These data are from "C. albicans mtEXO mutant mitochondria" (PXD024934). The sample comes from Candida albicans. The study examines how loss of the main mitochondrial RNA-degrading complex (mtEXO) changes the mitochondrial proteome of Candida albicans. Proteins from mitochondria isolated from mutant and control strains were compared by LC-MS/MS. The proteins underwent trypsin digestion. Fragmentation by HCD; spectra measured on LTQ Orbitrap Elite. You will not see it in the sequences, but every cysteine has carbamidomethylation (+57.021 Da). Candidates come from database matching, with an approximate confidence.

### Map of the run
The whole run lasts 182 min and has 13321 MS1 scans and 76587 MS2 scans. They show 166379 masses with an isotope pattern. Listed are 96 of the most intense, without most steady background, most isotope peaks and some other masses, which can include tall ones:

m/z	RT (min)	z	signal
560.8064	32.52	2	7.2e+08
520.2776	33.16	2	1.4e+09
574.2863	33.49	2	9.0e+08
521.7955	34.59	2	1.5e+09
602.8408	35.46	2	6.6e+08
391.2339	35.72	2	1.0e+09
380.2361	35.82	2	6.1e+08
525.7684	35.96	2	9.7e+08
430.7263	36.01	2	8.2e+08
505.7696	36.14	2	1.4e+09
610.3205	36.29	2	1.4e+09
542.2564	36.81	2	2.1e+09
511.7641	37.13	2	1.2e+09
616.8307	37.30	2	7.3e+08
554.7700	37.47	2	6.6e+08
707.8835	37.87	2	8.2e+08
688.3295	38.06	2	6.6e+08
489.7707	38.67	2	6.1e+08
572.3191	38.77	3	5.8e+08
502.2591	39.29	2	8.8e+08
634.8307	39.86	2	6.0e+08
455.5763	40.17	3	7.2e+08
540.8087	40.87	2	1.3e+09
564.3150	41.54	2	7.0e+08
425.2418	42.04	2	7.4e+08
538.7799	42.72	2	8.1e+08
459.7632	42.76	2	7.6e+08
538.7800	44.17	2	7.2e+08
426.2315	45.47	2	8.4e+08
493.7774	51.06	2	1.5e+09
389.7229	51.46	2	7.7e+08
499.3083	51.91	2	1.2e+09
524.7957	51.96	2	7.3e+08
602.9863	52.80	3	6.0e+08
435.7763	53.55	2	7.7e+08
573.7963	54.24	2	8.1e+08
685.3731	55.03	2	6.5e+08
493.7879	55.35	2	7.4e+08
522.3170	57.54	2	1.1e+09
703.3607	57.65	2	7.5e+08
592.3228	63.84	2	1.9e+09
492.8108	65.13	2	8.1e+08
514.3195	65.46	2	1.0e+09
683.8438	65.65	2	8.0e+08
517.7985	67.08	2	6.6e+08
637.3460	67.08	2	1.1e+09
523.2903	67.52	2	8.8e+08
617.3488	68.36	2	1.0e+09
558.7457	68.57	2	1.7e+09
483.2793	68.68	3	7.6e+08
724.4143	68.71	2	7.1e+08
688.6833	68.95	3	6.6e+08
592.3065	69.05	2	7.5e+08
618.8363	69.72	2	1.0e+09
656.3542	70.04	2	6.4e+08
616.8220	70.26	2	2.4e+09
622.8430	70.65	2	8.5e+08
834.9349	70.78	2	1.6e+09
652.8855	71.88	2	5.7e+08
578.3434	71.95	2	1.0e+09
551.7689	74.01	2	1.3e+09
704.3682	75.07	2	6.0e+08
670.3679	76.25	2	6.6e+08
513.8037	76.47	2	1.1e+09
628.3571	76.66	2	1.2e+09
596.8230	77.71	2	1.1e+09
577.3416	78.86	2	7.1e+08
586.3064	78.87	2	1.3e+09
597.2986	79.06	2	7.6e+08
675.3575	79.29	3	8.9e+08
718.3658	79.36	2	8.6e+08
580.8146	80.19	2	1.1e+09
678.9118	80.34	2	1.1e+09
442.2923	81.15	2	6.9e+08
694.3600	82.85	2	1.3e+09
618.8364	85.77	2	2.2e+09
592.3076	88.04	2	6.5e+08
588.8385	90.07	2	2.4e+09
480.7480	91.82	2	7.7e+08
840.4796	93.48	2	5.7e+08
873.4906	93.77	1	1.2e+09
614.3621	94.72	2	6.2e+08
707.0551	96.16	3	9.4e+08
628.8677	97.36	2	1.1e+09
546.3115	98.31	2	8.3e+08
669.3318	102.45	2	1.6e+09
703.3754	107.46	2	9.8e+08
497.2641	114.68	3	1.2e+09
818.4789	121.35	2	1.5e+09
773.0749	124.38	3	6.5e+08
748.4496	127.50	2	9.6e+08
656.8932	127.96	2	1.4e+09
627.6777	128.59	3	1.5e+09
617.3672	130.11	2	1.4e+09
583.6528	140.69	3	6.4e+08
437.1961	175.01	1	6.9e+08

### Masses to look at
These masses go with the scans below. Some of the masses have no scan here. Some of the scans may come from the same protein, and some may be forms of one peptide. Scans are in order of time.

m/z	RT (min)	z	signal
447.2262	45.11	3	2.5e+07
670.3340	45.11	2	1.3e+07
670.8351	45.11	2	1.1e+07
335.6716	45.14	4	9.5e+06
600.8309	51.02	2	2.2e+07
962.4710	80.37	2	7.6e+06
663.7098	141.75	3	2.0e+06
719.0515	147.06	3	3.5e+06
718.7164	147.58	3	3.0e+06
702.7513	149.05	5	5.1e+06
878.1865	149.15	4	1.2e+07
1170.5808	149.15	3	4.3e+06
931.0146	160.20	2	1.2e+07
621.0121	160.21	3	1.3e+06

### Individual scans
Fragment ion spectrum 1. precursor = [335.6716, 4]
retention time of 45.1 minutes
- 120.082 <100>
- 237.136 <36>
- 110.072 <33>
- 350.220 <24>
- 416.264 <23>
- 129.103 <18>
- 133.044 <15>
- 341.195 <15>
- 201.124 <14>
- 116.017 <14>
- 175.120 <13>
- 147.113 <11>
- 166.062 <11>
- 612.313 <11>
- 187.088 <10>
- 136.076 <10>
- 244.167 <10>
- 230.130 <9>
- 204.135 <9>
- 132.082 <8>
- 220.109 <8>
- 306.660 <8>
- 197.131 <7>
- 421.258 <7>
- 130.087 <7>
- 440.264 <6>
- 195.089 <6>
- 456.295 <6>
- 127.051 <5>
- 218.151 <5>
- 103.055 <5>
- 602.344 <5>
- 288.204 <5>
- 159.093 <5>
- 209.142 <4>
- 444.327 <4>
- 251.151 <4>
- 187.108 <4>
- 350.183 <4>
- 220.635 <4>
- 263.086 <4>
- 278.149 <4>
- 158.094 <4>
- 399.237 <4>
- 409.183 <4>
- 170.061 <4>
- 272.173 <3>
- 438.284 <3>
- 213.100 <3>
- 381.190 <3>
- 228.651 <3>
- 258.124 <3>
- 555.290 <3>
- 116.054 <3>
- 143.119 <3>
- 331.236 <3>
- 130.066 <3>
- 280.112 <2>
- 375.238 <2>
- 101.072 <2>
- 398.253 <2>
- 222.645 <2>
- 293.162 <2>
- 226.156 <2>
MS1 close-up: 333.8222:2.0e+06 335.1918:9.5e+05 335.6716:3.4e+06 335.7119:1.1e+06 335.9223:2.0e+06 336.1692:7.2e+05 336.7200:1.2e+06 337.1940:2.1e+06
Candidate: VHLACFGDVHGK [0.99]
Ion assignments:
H immonium: 110.07
F immonium: 120.08
y1-H2O+: 129.10
y1-NH3+: 130.09
C(cam) immonium: 133.04
y1+: 147.11
y2-NH3+: 187.11
internal-HG: 195.09
y2+: 204.14
a2+: 209.14
y4++: 220.64
b2+: 237.14
internal-HL: 251.15
y5++: 278.15
y6++: 306.66
y3+: 341.20
b3+: 350.22
internal-GDVH: 409.18
b4+: 421.26
y4+: 440.26
y5+: 555.29
y6+: 612.31

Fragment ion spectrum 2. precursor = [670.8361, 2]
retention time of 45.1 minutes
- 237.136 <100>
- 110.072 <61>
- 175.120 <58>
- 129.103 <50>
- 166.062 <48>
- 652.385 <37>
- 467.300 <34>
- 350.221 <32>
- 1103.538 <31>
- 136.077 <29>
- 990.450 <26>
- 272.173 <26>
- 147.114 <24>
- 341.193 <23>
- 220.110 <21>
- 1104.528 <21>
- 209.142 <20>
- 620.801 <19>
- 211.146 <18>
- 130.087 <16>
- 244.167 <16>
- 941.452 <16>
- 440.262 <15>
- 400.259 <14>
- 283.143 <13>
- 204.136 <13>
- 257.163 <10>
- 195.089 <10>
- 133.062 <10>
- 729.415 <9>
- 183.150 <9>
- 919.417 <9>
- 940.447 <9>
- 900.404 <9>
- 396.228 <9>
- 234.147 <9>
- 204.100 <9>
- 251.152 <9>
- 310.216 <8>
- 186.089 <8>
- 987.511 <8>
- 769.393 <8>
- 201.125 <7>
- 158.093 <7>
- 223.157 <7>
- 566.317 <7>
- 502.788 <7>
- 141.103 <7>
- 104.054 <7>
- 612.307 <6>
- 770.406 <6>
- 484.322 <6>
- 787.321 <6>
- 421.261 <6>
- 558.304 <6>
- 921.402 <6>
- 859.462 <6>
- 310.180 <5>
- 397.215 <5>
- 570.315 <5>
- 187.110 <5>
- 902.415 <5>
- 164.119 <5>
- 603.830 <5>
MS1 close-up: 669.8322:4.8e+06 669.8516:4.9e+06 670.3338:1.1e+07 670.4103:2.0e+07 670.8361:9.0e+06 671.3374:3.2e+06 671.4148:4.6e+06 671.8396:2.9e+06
Candidate: VHLACFGDVHGK via the M+1 peak [0.99]
Ion assignments:
H immonium: 110.07
y1-H2O+: 129.10
y1-NH3+: 130.09
y1+: 147.11
y2-NH3+: 187.11
y2+: 204.14
a2+: 209.14
b2+: 237.14
y3+: 341.19
b3+: 350.22
b4+: 421.26
y4+: 440.26
y6+: 612.31
y11++: 620.80
b8+: 900.40
y8+: 919.42
y9+: 990.45
y10+: 1103.54

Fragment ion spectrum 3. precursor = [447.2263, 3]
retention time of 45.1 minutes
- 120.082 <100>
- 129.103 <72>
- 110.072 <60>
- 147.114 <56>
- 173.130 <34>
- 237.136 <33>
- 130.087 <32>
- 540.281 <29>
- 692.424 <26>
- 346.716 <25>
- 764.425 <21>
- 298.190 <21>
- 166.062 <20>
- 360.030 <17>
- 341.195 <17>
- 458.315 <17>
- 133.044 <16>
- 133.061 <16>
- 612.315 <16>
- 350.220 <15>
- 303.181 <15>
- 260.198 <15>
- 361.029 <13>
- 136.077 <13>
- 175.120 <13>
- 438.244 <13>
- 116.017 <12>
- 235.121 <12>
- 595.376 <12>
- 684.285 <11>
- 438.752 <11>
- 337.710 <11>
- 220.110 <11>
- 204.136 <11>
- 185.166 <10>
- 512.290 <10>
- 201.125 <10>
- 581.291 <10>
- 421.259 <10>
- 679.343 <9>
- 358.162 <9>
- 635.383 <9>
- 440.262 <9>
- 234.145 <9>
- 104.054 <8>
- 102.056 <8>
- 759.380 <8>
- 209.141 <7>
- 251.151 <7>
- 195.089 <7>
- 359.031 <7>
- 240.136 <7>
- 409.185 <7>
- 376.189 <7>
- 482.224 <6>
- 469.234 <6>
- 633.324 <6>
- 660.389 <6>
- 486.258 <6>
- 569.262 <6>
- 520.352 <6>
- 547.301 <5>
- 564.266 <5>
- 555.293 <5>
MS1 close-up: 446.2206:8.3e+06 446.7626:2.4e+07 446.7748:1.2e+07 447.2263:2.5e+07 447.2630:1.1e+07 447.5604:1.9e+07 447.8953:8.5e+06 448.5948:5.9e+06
Same neutral mass as scan 1, at another charge and at about the same time. Shared peaks include scan 1's b3+, b4+, y1+, y2+, y3+, y4+, y5+ and y6+.
Candidate: VHLACFGDVHGK [0.99]
Ion assignments:
H immonium: 110.07
F immonium: 120.08
y1-H2O+: 129.10
y1-NH3+: 130.09
C(cam) immonium: 133.04
y1+: 147.11
y2+: 204.14
a2+: 209.14
b2+: 237.14
y3+: 341.20
b3+: 350.22
internal-GDVH: 409.19
b4+: 421.26
y4+: 440.26
internal-HLAC: 482.22
y5+: 555.29
b5+: 581.29
y6+: 612.32
y7+: 759.38
Likely also present: KEDLFLK, 2+, precursor 446.76. Ions: y2+ 260.20, b4+ 486.26, y4+ 520.35, b5+ 633.32, y5+ 635.38, y6+ 764.43

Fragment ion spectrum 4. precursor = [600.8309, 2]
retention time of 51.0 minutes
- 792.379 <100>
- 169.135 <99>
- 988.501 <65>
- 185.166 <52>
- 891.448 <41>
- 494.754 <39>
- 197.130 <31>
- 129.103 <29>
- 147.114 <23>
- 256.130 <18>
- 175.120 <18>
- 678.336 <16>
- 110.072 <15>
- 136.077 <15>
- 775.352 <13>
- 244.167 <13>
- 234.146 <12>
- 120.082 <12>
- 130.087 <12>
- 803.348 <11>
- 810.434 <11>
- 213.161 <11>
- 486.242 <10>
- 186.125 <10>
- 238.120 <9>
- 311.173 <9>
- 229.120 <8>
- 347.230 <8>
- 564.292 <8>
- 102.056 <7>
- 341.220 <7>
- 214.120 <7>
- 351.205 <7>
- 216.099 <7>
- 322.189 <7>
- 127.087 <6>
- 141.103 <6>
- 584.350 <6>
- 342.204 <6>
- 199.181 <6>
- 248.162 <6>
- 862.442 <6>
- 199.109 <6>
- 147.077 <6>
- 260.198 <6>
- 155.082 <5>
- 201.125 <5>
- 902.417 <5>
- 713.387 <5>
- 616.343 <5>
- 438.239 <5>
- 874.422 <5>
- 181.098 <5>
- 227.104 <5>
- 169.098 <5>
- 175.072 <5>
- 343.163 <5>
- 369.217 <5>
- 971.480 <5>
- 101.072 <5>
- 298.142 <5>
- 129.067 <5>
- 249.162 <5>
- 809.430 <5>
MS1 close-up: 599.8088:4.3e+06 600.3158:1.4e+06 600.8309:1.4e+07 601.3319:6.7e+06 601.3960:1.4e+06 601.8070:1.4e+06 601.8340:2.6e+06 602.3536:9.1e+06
Candidate: LVPVNNNQFR [0.99]
Ion assignments:
Q immonium: 101.07
F immonium: 120.08
internal-VP-CO: 169.14
y1+: 175.12
a2+: 185.17
internal-VN-CO: 186.13
internal-VP: 197.13
b2+: 213.16
internal-VN: 214.12
internal-PVN: 311.17
y2+: 322.19
y8-NH3++: 486.24
y8++: 494.75
y4+: 564.29
y5+: 678.34
y6-NH3+: 775.35
y6+: 792.38
b8-NH3+: 862.44
y7-NH3+: 874.42
y7+: 891.45
y8-NH3+: 971.48
y8+: 988.50

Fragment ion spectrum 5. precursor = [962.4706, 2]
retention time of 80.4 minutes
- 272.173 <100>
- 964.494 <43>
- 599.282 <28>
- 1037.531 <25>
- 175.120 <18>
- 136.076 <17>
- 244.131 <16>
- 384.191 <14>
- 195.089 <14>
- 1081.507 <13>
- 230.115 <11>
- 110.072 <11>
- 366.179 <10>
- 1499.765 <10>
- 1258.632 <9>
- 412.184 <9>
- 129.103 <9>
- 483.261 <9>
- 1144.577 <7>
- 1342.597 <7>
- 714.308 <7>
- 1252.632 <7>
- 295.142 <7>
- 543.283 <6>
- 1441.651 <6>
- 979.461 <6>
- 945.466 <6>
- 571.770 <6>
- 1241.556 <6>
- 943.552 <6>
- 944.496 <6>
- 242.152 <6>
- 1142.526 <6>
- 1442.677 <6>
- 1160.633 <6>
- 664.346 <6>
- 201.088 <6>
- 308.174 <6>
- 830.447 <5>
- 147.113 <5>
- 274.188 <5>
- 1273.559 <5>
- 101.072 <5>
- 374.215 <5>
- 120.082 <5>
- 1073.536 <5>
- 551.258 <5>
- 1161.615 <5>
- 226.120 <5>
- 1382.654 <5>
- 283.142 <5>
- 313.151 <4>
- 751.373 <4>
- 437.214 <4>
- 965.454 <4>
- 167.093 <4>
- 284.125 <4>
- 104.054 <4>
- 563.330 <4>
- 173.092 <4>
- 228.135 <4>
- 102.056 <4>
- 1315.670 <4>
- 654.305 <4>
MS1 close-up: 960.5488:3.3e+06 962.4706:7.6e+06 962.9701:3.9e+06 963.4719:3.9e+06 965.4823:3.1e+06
Candidate: EATQLESQPLLDPDDPR [0.99]
Ion assignments:
Q immonium: 101.07
a1+: 102.06
a2+: 173.09
y1+: 175.12
b2+: 201.09
y2+: 272.17
b3-H2O+: 284.13
internal-SQP-H2O: 295.14
internal-SQP: 313.15
b4-H2O+: 412.18
b5+: 543.28
y5+: 599.28
y6+: 714.31
y9+: 1037.53
y11+: 1252.63

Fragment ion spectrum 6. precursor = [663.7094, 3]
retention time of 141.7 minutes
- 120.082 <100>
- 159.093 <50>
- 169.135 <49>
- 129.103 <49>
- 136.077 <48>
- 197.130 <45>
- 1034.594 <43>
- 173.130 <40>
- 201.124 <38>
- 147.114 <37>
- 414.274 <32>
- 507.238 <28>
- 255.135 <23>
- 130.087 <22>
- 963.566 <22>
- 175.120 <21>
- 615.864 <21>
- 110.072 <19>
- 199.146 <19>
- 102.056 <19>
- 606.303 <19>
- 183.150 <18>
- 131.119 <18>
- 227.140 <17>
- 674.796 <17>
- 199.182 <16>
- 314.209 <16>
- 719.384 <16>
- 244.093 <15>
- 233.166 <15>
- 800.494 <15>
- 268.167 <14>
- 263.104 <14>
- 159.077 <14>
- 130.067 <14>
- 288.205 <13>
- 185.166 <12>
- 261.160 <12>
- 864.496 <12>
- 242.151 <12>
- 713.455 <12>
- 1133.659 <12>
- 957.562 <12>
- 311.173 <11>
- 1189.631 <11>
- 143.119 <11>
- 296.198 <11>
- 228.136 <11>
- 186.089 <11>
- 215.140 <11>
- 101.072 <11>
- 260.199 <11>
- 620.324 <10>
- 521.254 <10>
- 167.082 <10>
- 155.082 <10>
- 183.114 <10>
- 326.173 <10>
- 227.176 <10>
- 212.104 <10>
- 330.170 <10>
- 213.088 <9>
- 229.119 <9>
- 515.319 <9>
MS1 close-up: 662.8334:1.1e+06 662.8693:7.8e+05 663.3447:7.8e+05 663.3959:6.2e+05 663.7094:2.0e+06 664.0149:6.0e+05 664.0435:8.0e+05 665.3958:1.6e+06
Candidate: IQSILFVDSWSPDLLKK [0.75]
Ion assignments:
Q immonium: 101.07
F immonium: 120.08
y1-H2O+: 129.10
y1-NH3+: 130.09
y1+: 147.11
W immonium: 159.09
b2+: 242.15
internal-SIL-H2O: 296.20
b3-H2O+: 311.17
internal-SIL: 314.21
internal-PDL: 326.17
y6+: 713.46
y7+: 800.49
b10+: 1189.63

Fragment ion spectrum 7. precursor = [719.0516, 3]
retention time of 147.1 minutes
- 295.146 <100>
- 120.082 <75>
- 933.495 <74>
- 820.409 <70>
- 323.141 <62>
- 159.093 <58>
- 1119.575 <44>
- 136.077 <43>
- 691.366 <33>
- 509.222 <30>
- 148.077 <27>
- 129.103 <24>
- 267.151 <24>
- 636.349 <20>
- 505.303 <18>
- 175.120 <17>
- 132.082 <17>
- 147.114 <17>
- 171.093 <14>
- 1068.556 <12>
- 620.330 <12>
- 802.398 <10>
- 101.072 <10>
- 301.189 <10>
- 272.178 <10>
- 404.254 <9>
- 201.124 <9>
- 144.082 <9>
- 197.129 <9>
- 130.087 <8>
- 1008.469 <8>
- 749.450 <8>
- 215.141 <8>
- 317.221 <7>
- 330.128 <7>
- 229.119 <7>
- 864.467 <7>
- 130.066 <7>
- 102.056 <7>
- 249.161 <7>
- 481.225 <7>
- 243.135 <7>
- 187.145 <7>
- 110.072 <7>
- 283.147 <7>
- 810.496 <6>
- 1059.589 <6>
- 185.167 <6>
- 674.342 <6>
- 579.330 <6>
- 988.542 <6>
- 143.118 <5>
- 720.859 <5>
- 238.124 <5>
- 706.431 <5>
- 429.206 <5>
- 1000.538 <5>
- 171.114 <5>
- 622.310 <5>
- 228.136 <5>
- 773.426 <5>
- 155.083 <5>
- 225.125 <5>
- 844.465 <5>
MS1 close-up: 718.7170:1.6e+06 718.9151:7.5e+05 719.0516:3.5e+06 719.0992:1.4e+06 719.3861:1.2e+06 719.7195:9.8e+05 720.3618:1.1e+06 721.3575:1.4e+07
Candidate: EKIEGPFSVVGFDIGGLYAR via the M+1 peak [0.70]
Ion assignments:
a1+: 102.06
F immonium: 120.08
Y immonium: 136.08
y1+: 175.12
y5+: 579.33
y6+: 636.35
y8+: 864.47
y10+: 1068.56

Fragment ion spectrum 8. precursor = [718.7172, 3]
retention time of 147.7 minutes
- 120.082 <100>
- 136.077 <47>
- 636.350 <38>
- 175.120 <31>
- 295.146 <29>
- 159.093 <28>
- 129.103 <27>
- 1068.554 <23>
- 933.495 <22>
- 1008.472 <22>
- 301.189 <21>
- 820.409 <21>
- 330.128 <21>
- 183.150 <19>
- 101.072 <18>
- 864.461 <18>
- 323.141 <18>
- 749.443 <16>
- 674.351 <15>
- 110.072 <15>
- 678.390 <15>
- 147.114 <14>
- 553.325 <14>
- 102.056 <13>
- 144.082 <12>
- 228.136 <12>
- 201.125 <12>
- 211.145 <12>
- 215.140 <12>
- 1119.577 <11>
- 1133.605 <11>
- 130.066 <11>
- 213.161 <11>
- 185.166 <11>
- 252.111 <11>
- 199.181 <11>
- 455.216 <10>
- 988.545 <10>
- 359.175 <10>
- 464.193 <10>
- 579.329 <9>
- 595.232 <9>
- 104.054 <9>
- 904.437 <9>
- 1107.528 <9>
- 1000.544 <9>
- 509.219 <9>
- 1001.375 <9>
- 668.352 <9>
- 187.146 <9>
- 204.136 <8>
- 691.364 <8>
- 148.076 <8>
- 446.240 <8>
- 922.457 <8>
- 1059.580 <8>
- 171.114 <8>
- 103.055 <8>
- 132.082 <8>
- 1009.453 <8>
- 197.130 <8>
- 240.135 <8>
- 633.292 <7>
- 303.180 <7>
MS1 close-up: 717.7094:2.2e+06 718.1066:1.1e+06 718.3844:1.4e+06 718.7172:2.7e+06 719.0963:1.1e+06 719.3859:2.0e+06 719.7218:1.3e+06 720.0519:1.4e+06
Candidate: EKIEGPFSVVGFDIGGLYAR [0.90]
Ion assignments:
a1+: 102.06
F immonium: 120.08
Y immonium: 136.08
y1+: 175.12
internal-IGG: 228.14
b2-H2O+: 240.14
y5+: 579.33
y6+: 636.35
y8+: 864.46
y10+: 1068.55

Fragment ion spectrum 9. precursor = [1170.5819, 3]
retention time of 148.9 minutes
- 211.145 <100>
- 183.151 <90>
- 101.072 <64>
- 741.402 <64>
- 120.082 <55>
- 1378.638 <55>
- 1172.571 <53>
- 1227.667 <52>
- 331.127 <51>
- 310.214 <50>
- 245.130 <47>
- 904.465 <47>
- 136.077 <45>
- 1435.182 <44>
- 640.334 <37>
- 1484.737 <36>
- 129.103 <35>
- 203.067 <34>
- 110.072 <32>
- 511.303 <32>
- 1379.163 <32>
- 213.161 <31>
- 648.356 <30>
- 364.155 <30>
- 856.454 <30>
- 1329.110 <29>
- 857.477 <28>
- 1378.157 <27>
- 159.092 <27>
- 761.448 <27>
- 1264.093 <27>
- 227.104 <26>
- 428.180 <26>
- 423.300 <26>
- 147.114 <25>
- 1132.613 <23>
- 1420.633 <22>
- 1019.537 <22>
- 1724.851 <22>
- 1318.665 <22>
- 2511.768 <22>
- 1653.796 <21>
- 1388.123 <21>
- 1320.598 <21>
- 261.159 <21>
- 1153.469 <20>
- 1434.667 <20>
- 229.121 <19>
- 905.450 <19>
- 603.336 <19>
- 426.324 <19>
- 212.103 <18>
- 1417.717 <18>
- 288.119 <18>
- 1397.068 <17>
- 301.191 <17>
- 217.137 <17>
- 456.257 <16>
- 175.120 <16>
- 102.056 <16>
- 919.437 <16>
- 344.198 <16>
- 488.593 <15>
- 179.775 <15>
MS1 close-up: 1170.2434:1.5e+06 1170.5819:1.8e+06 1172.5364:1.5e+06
Candidate: SDQPIVLVEGGQSTSSEAFQEWIEELHHLNK via the M+2 peak [0.50]; else SDQPIVLVEGGQSTSSEAFQ[Deamidated]EWIEELHHLNK via the M+1 peak [0.20]; else SDQPIVLVEGGQ[Deamidated]STSSEAFQEWIEELHHLNK via the M+1 peak [0.20]
Deamidation and a 13C precursor both add about 1 Da.
Ion assignments for the leading candidate:
Q immonium: 101.07
E immonium: 102.06
H immonium: 110.07
F immonium: 120.08
y1-H2O+: 129.10
y1+: 147.11
W immonium: 159.09
b2+: 203.07
y2+: 261.16
internal-SEA: 288.12
internal-PIV: 310.21
b3+: 331.13
internal-PIVL: 423.30
b4+: 428.18
y4+: 511.30
b6+: 640.33
y5+: 648.36
y6+: 761.45
y8+: 1019.54
y9+: 1132.61
y22++: 1264.09
y24++: 1378.16

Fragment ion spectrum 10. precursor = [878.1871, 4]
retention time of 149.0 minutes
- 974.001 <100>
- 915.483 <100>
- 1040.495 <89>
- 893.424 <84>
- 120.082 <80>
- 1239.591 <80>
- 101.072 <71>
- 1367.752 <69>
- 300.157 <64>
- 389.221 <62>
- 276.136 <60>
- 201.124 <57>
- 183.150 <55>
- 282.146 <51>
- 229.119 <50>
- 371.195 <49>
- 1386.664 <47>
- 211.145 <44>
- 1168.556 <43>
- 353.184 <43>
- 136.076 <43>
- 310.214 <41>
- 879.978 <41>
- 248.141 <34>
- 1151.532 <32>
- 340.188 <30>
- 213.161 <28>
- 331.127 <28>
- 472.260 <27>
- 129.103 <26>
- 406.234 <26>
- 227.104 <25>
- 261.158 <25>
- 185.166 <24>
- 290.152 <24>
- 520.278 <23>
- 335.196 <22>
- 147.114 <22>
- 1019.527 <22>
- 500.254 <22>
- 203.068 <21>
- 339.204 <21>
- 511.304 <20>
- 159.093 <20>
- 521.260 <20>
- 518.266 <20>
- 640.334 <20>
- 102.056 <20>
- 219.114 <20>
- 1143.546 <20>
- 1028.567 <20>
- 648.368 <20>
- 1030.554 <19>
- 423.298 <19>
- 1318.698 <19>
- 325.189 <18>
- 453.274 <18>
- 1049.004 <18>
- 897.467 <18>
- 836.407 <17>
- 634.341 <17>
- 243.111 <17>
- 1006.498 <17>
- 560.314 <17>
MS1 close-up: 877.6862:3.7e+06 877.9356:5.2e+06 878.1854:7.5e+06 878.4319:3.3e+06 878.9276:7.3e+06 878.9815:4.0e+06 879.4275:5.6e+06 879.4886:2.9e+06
Candidate: SDQPIVLVEGGQSTSSEAFQEWIEELHHLNK via the M+2 peak [0.90]
Ion assignments:
Q immonium: 101.07
E immonium: 102.06
F immonium: 120.08
y1-H2O+: 129.10
y1+: 147.11
W immonium: 159.09
b2+: 203.07
y2+: 261.16
b3+: 331.13
y4+: 511.30
b6+: 640.33
y5+: 648.37
y14++: 897.47
y8+: 1019.53
y17-NH3++: 1040.50
y17++: 1049.00
y10+: 1318.70

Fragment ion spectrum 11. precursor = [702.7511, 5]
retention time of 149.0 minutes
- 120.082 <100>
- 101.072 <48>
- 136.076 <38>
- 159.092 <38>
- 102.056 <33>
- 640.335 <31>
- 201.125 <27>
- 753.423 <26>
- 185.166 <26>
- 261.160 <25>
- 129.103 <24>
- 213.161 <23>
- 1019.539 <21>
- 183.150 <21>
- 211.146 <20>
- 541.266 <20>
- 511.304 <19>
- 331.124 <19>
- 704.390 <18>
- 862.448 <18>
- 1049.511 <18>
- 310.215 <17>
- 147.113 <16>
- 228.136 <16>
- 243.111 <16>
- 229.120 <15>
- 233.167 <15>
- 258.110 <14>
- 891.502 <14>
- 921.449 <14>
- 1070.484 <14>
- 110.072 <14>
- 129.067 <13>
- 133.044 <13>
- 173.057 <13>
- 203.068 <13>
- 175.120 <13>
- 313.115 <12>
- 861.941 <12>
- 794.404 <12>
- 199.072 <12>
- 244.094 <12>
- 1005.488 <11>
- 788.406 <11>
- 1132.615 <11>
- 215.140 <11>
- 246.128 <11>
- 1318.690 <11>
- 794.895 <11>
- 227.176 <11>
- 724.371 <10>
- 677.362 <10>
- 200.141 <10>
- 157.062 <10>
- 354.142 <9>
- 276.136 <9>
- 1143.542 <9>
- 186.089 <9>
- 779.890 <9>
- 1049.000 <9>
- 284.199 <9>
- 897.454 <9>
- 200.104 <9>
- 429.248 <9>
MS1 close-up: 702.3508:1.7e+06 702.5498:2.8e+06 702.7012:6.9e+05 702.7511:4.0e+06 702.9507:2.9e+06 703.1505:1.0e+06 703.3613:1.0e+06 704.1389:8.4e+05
Candidate: SDQPIVLVEGGQSTSSEAFQEWIEELHHLNK via the M+2 peak [0.98]
Ion assignments:
Q immonium: 101.07
E immonium: 102.06
H immonium: 110.07
F immonium: 120.08
y1-H2O+: 129.10
y1+: 147.11
W immonium: 159.09
internal-PI-CO: 183.15
internal-IV-CO: 185.17
internal-GQ: 186.09
internal-LN-CO: 200.14
internal-VE-CO: 201.13
b2+: 203.07
internal-PI: 211.15
internal-IV: 213.16
internal-LN: 228.14
internal-VE: 229.12
internal-GGQ: 243.11
internal-DQ: 244.09
internal-QE: 258.11
y2+: 261.16
internal-FQ: 276.14
internal-PIV: 310.22
b3-H2O+: 313.12
b3+: 331.12
y4+: 511.30
b5+: 541.27
b6+: 640.34
y11++: 724.37
b7+: 753.42
y12-NH3++: 779.89
y12++: 788.41
y13++: 861.94
y13++ isotope: 862.45
y14++: 897.45
y16++: 1005.49
y8+: 1019.54
y17++: 1049.00
y17++ isotope: 1049.51
y9+: 1132.62
y10+: 1318.69

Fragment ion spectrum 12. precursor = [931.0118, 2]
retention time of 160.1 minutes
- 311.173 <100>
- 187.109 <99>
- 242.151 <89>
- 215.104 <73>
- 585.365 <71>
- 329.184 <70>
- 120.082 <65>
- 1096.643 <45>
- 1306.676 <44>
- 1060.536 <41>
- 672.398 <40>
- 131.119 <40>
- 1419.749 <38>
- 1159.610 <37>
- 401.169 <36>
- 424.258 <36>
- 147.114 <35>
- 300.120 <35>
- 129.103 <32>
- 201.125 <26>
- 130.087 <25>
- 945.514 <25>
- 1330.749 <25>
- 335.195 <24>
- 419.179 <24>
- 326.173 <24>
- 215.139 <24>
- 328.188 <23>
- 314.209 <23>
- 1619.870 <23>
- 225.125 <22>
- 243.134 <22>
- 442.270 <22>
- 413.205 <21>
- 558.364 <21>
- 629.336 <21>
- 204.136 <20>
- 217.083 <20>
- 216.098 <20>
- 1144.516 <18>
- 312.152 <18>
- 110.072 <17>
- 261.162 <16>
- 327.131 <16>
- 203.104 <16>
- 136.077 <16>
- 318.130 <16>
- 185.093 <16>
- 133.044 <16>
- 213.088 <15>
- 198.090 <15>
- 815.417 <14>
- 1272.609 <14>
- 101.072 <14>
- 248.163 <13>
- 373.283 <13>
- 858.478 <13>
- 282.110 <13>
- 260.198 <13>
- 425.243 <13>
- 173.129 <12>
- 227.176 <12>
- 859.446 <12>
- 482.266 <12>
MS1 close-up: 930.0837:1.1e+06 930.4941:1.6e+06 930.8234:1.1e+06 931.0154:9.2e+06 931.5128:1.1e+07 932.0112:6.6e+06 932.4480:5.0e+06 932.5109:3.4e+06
Candidate: IQSILFVDSWSPDLLK [0.99]
Ion assignments:
Q immonium: 101.07
F immonium: 120.08
y1-H2O+: 129.10
y1-NH3+: 130.09
y1+: 147.11
internal-SI-CO: 173.13
internal-SP: 185.09
internal-VD-CO: 187.11
internal-QS-H2O: 198.09
internal-SI: 201.13
internal-PD: 213.09
internal-VD: 215.10
internal-QS: 216.10
b2-NH3+: 225.13
internal-IL: 227.18
b2+: 242.15
y2+: 260.20
internal-LF: 261.16
internal-SPD-H2O: 282.11
internal-SPD: 300.12
b3-H2O+: 311.17
internal-SIL: 314.21
internal-PDL: 326.17
b3+: 329.18
y3+: 373.28
internal-SPDL: 413.21
b4-H2O+: 424.26
b4-NH3+: 425.24
b4+: 442.27
y5+: 585.37
y6+: 672.40
y7+: 858.48
y8+: 945.51
y9+: 1060.54
y10+: 1159.61
y11+: 1306.68
y12+: 1419.75
y14+: 1619.87
Likely also present: TTDTISFPNDIVGALIGK, 2+, precursor 931.51. Ions: b2+ 203.10, y2+ 204.14, b3+ 318.13, b4+ 419.18, y6+ 558.36, y11+ 1096.64, y13+ 1330.75

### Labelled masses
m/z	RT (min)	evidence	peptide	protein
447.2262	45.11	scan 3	VHLACFGDVHGK	AB hydrolase-1 domain-containing protein (A0A1D8PPA2)
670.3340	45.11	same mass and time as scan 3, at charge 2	VHLACFGDVHGK	AB hydrolase-1 domain-containing protein (A0A1D8PPA2)
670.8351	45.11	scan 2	VHLACFGDVHGK via the M+1 peak	AB hydrolase-1 domain-containing protein (A0A1D8PPA2)
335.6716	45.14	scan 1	VHLACFGDVHGK	AB hydrolase-1 domain-containing protein (A0A1D8PPA2)
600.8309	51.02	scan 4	LVPVNNNQFR	AB hydrolase-1 domain-containing protein (A0A1D8PPA2)
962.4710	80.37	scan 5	EATQLESQPLLDPDDPR	AB hydrolase-1 domain-containing protein (A0A1D8PPA2)
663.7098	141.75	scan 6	IQSILFVDSWSPDLLKK (uncertain)	AB hydrolase-1 domain-containing protein (A0A1D8PPA2), if the peptide is right
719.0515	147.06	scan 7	EKIEGPFSVVGFDIGGLYAR via the M+1 peak (uncertain)	AB hydrolase-1 domain-containing protein (A0A1D8PPA2), if the peptide is right
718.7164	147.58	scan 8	EKIEGPFSVVGFDIGGLYAR	AB hydrolase-1 domain-containing protein (A0A1D8PPA2)
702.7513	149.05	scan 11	SDQPIVLVEGGQSTSSEAFQEWIEELHHLNK via the M+2 peak	AB hydrolase-1 domain-containing protein (A0A1D8PPA2)
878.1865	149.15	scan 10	SDQPIVLVEGGQSTSSEAFQEWIEELHHLNK via the M+2 peak	AB hydrolase-1 domain-containing protein (A0A1D8PPA2)
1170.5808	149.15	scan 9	SDQPIVLVEGGQSTSSEAFQEWIEELHHLNK via the M+2 peak (uncertain)	AB hydrolase-1 domain-containing protein (A0A1D8PPA2)
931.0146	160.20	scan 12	IQSILFVDSWSPDLLK	AB hydrolase-1 domain-containing protein (A0A1D8PPA2)
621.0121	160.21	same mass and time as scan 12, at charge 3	IQSILFVDSWSPDLLK	AB hydrolase-1 domain-containing protein (A0A1D8PPA2)

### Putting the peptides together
- Scans 1, 2, 3, 4, 5, 8, 9, 10, 11 and 12: 6 peptides of AB hydrolase-1 domain-containing protein (CAALFM_C600250WA, A0A1D8PPA2). These scans cover residues 38-54, 245-297, 335-354 and 364-379 of its 548 residues. Scans 6 and 7 may belong here too.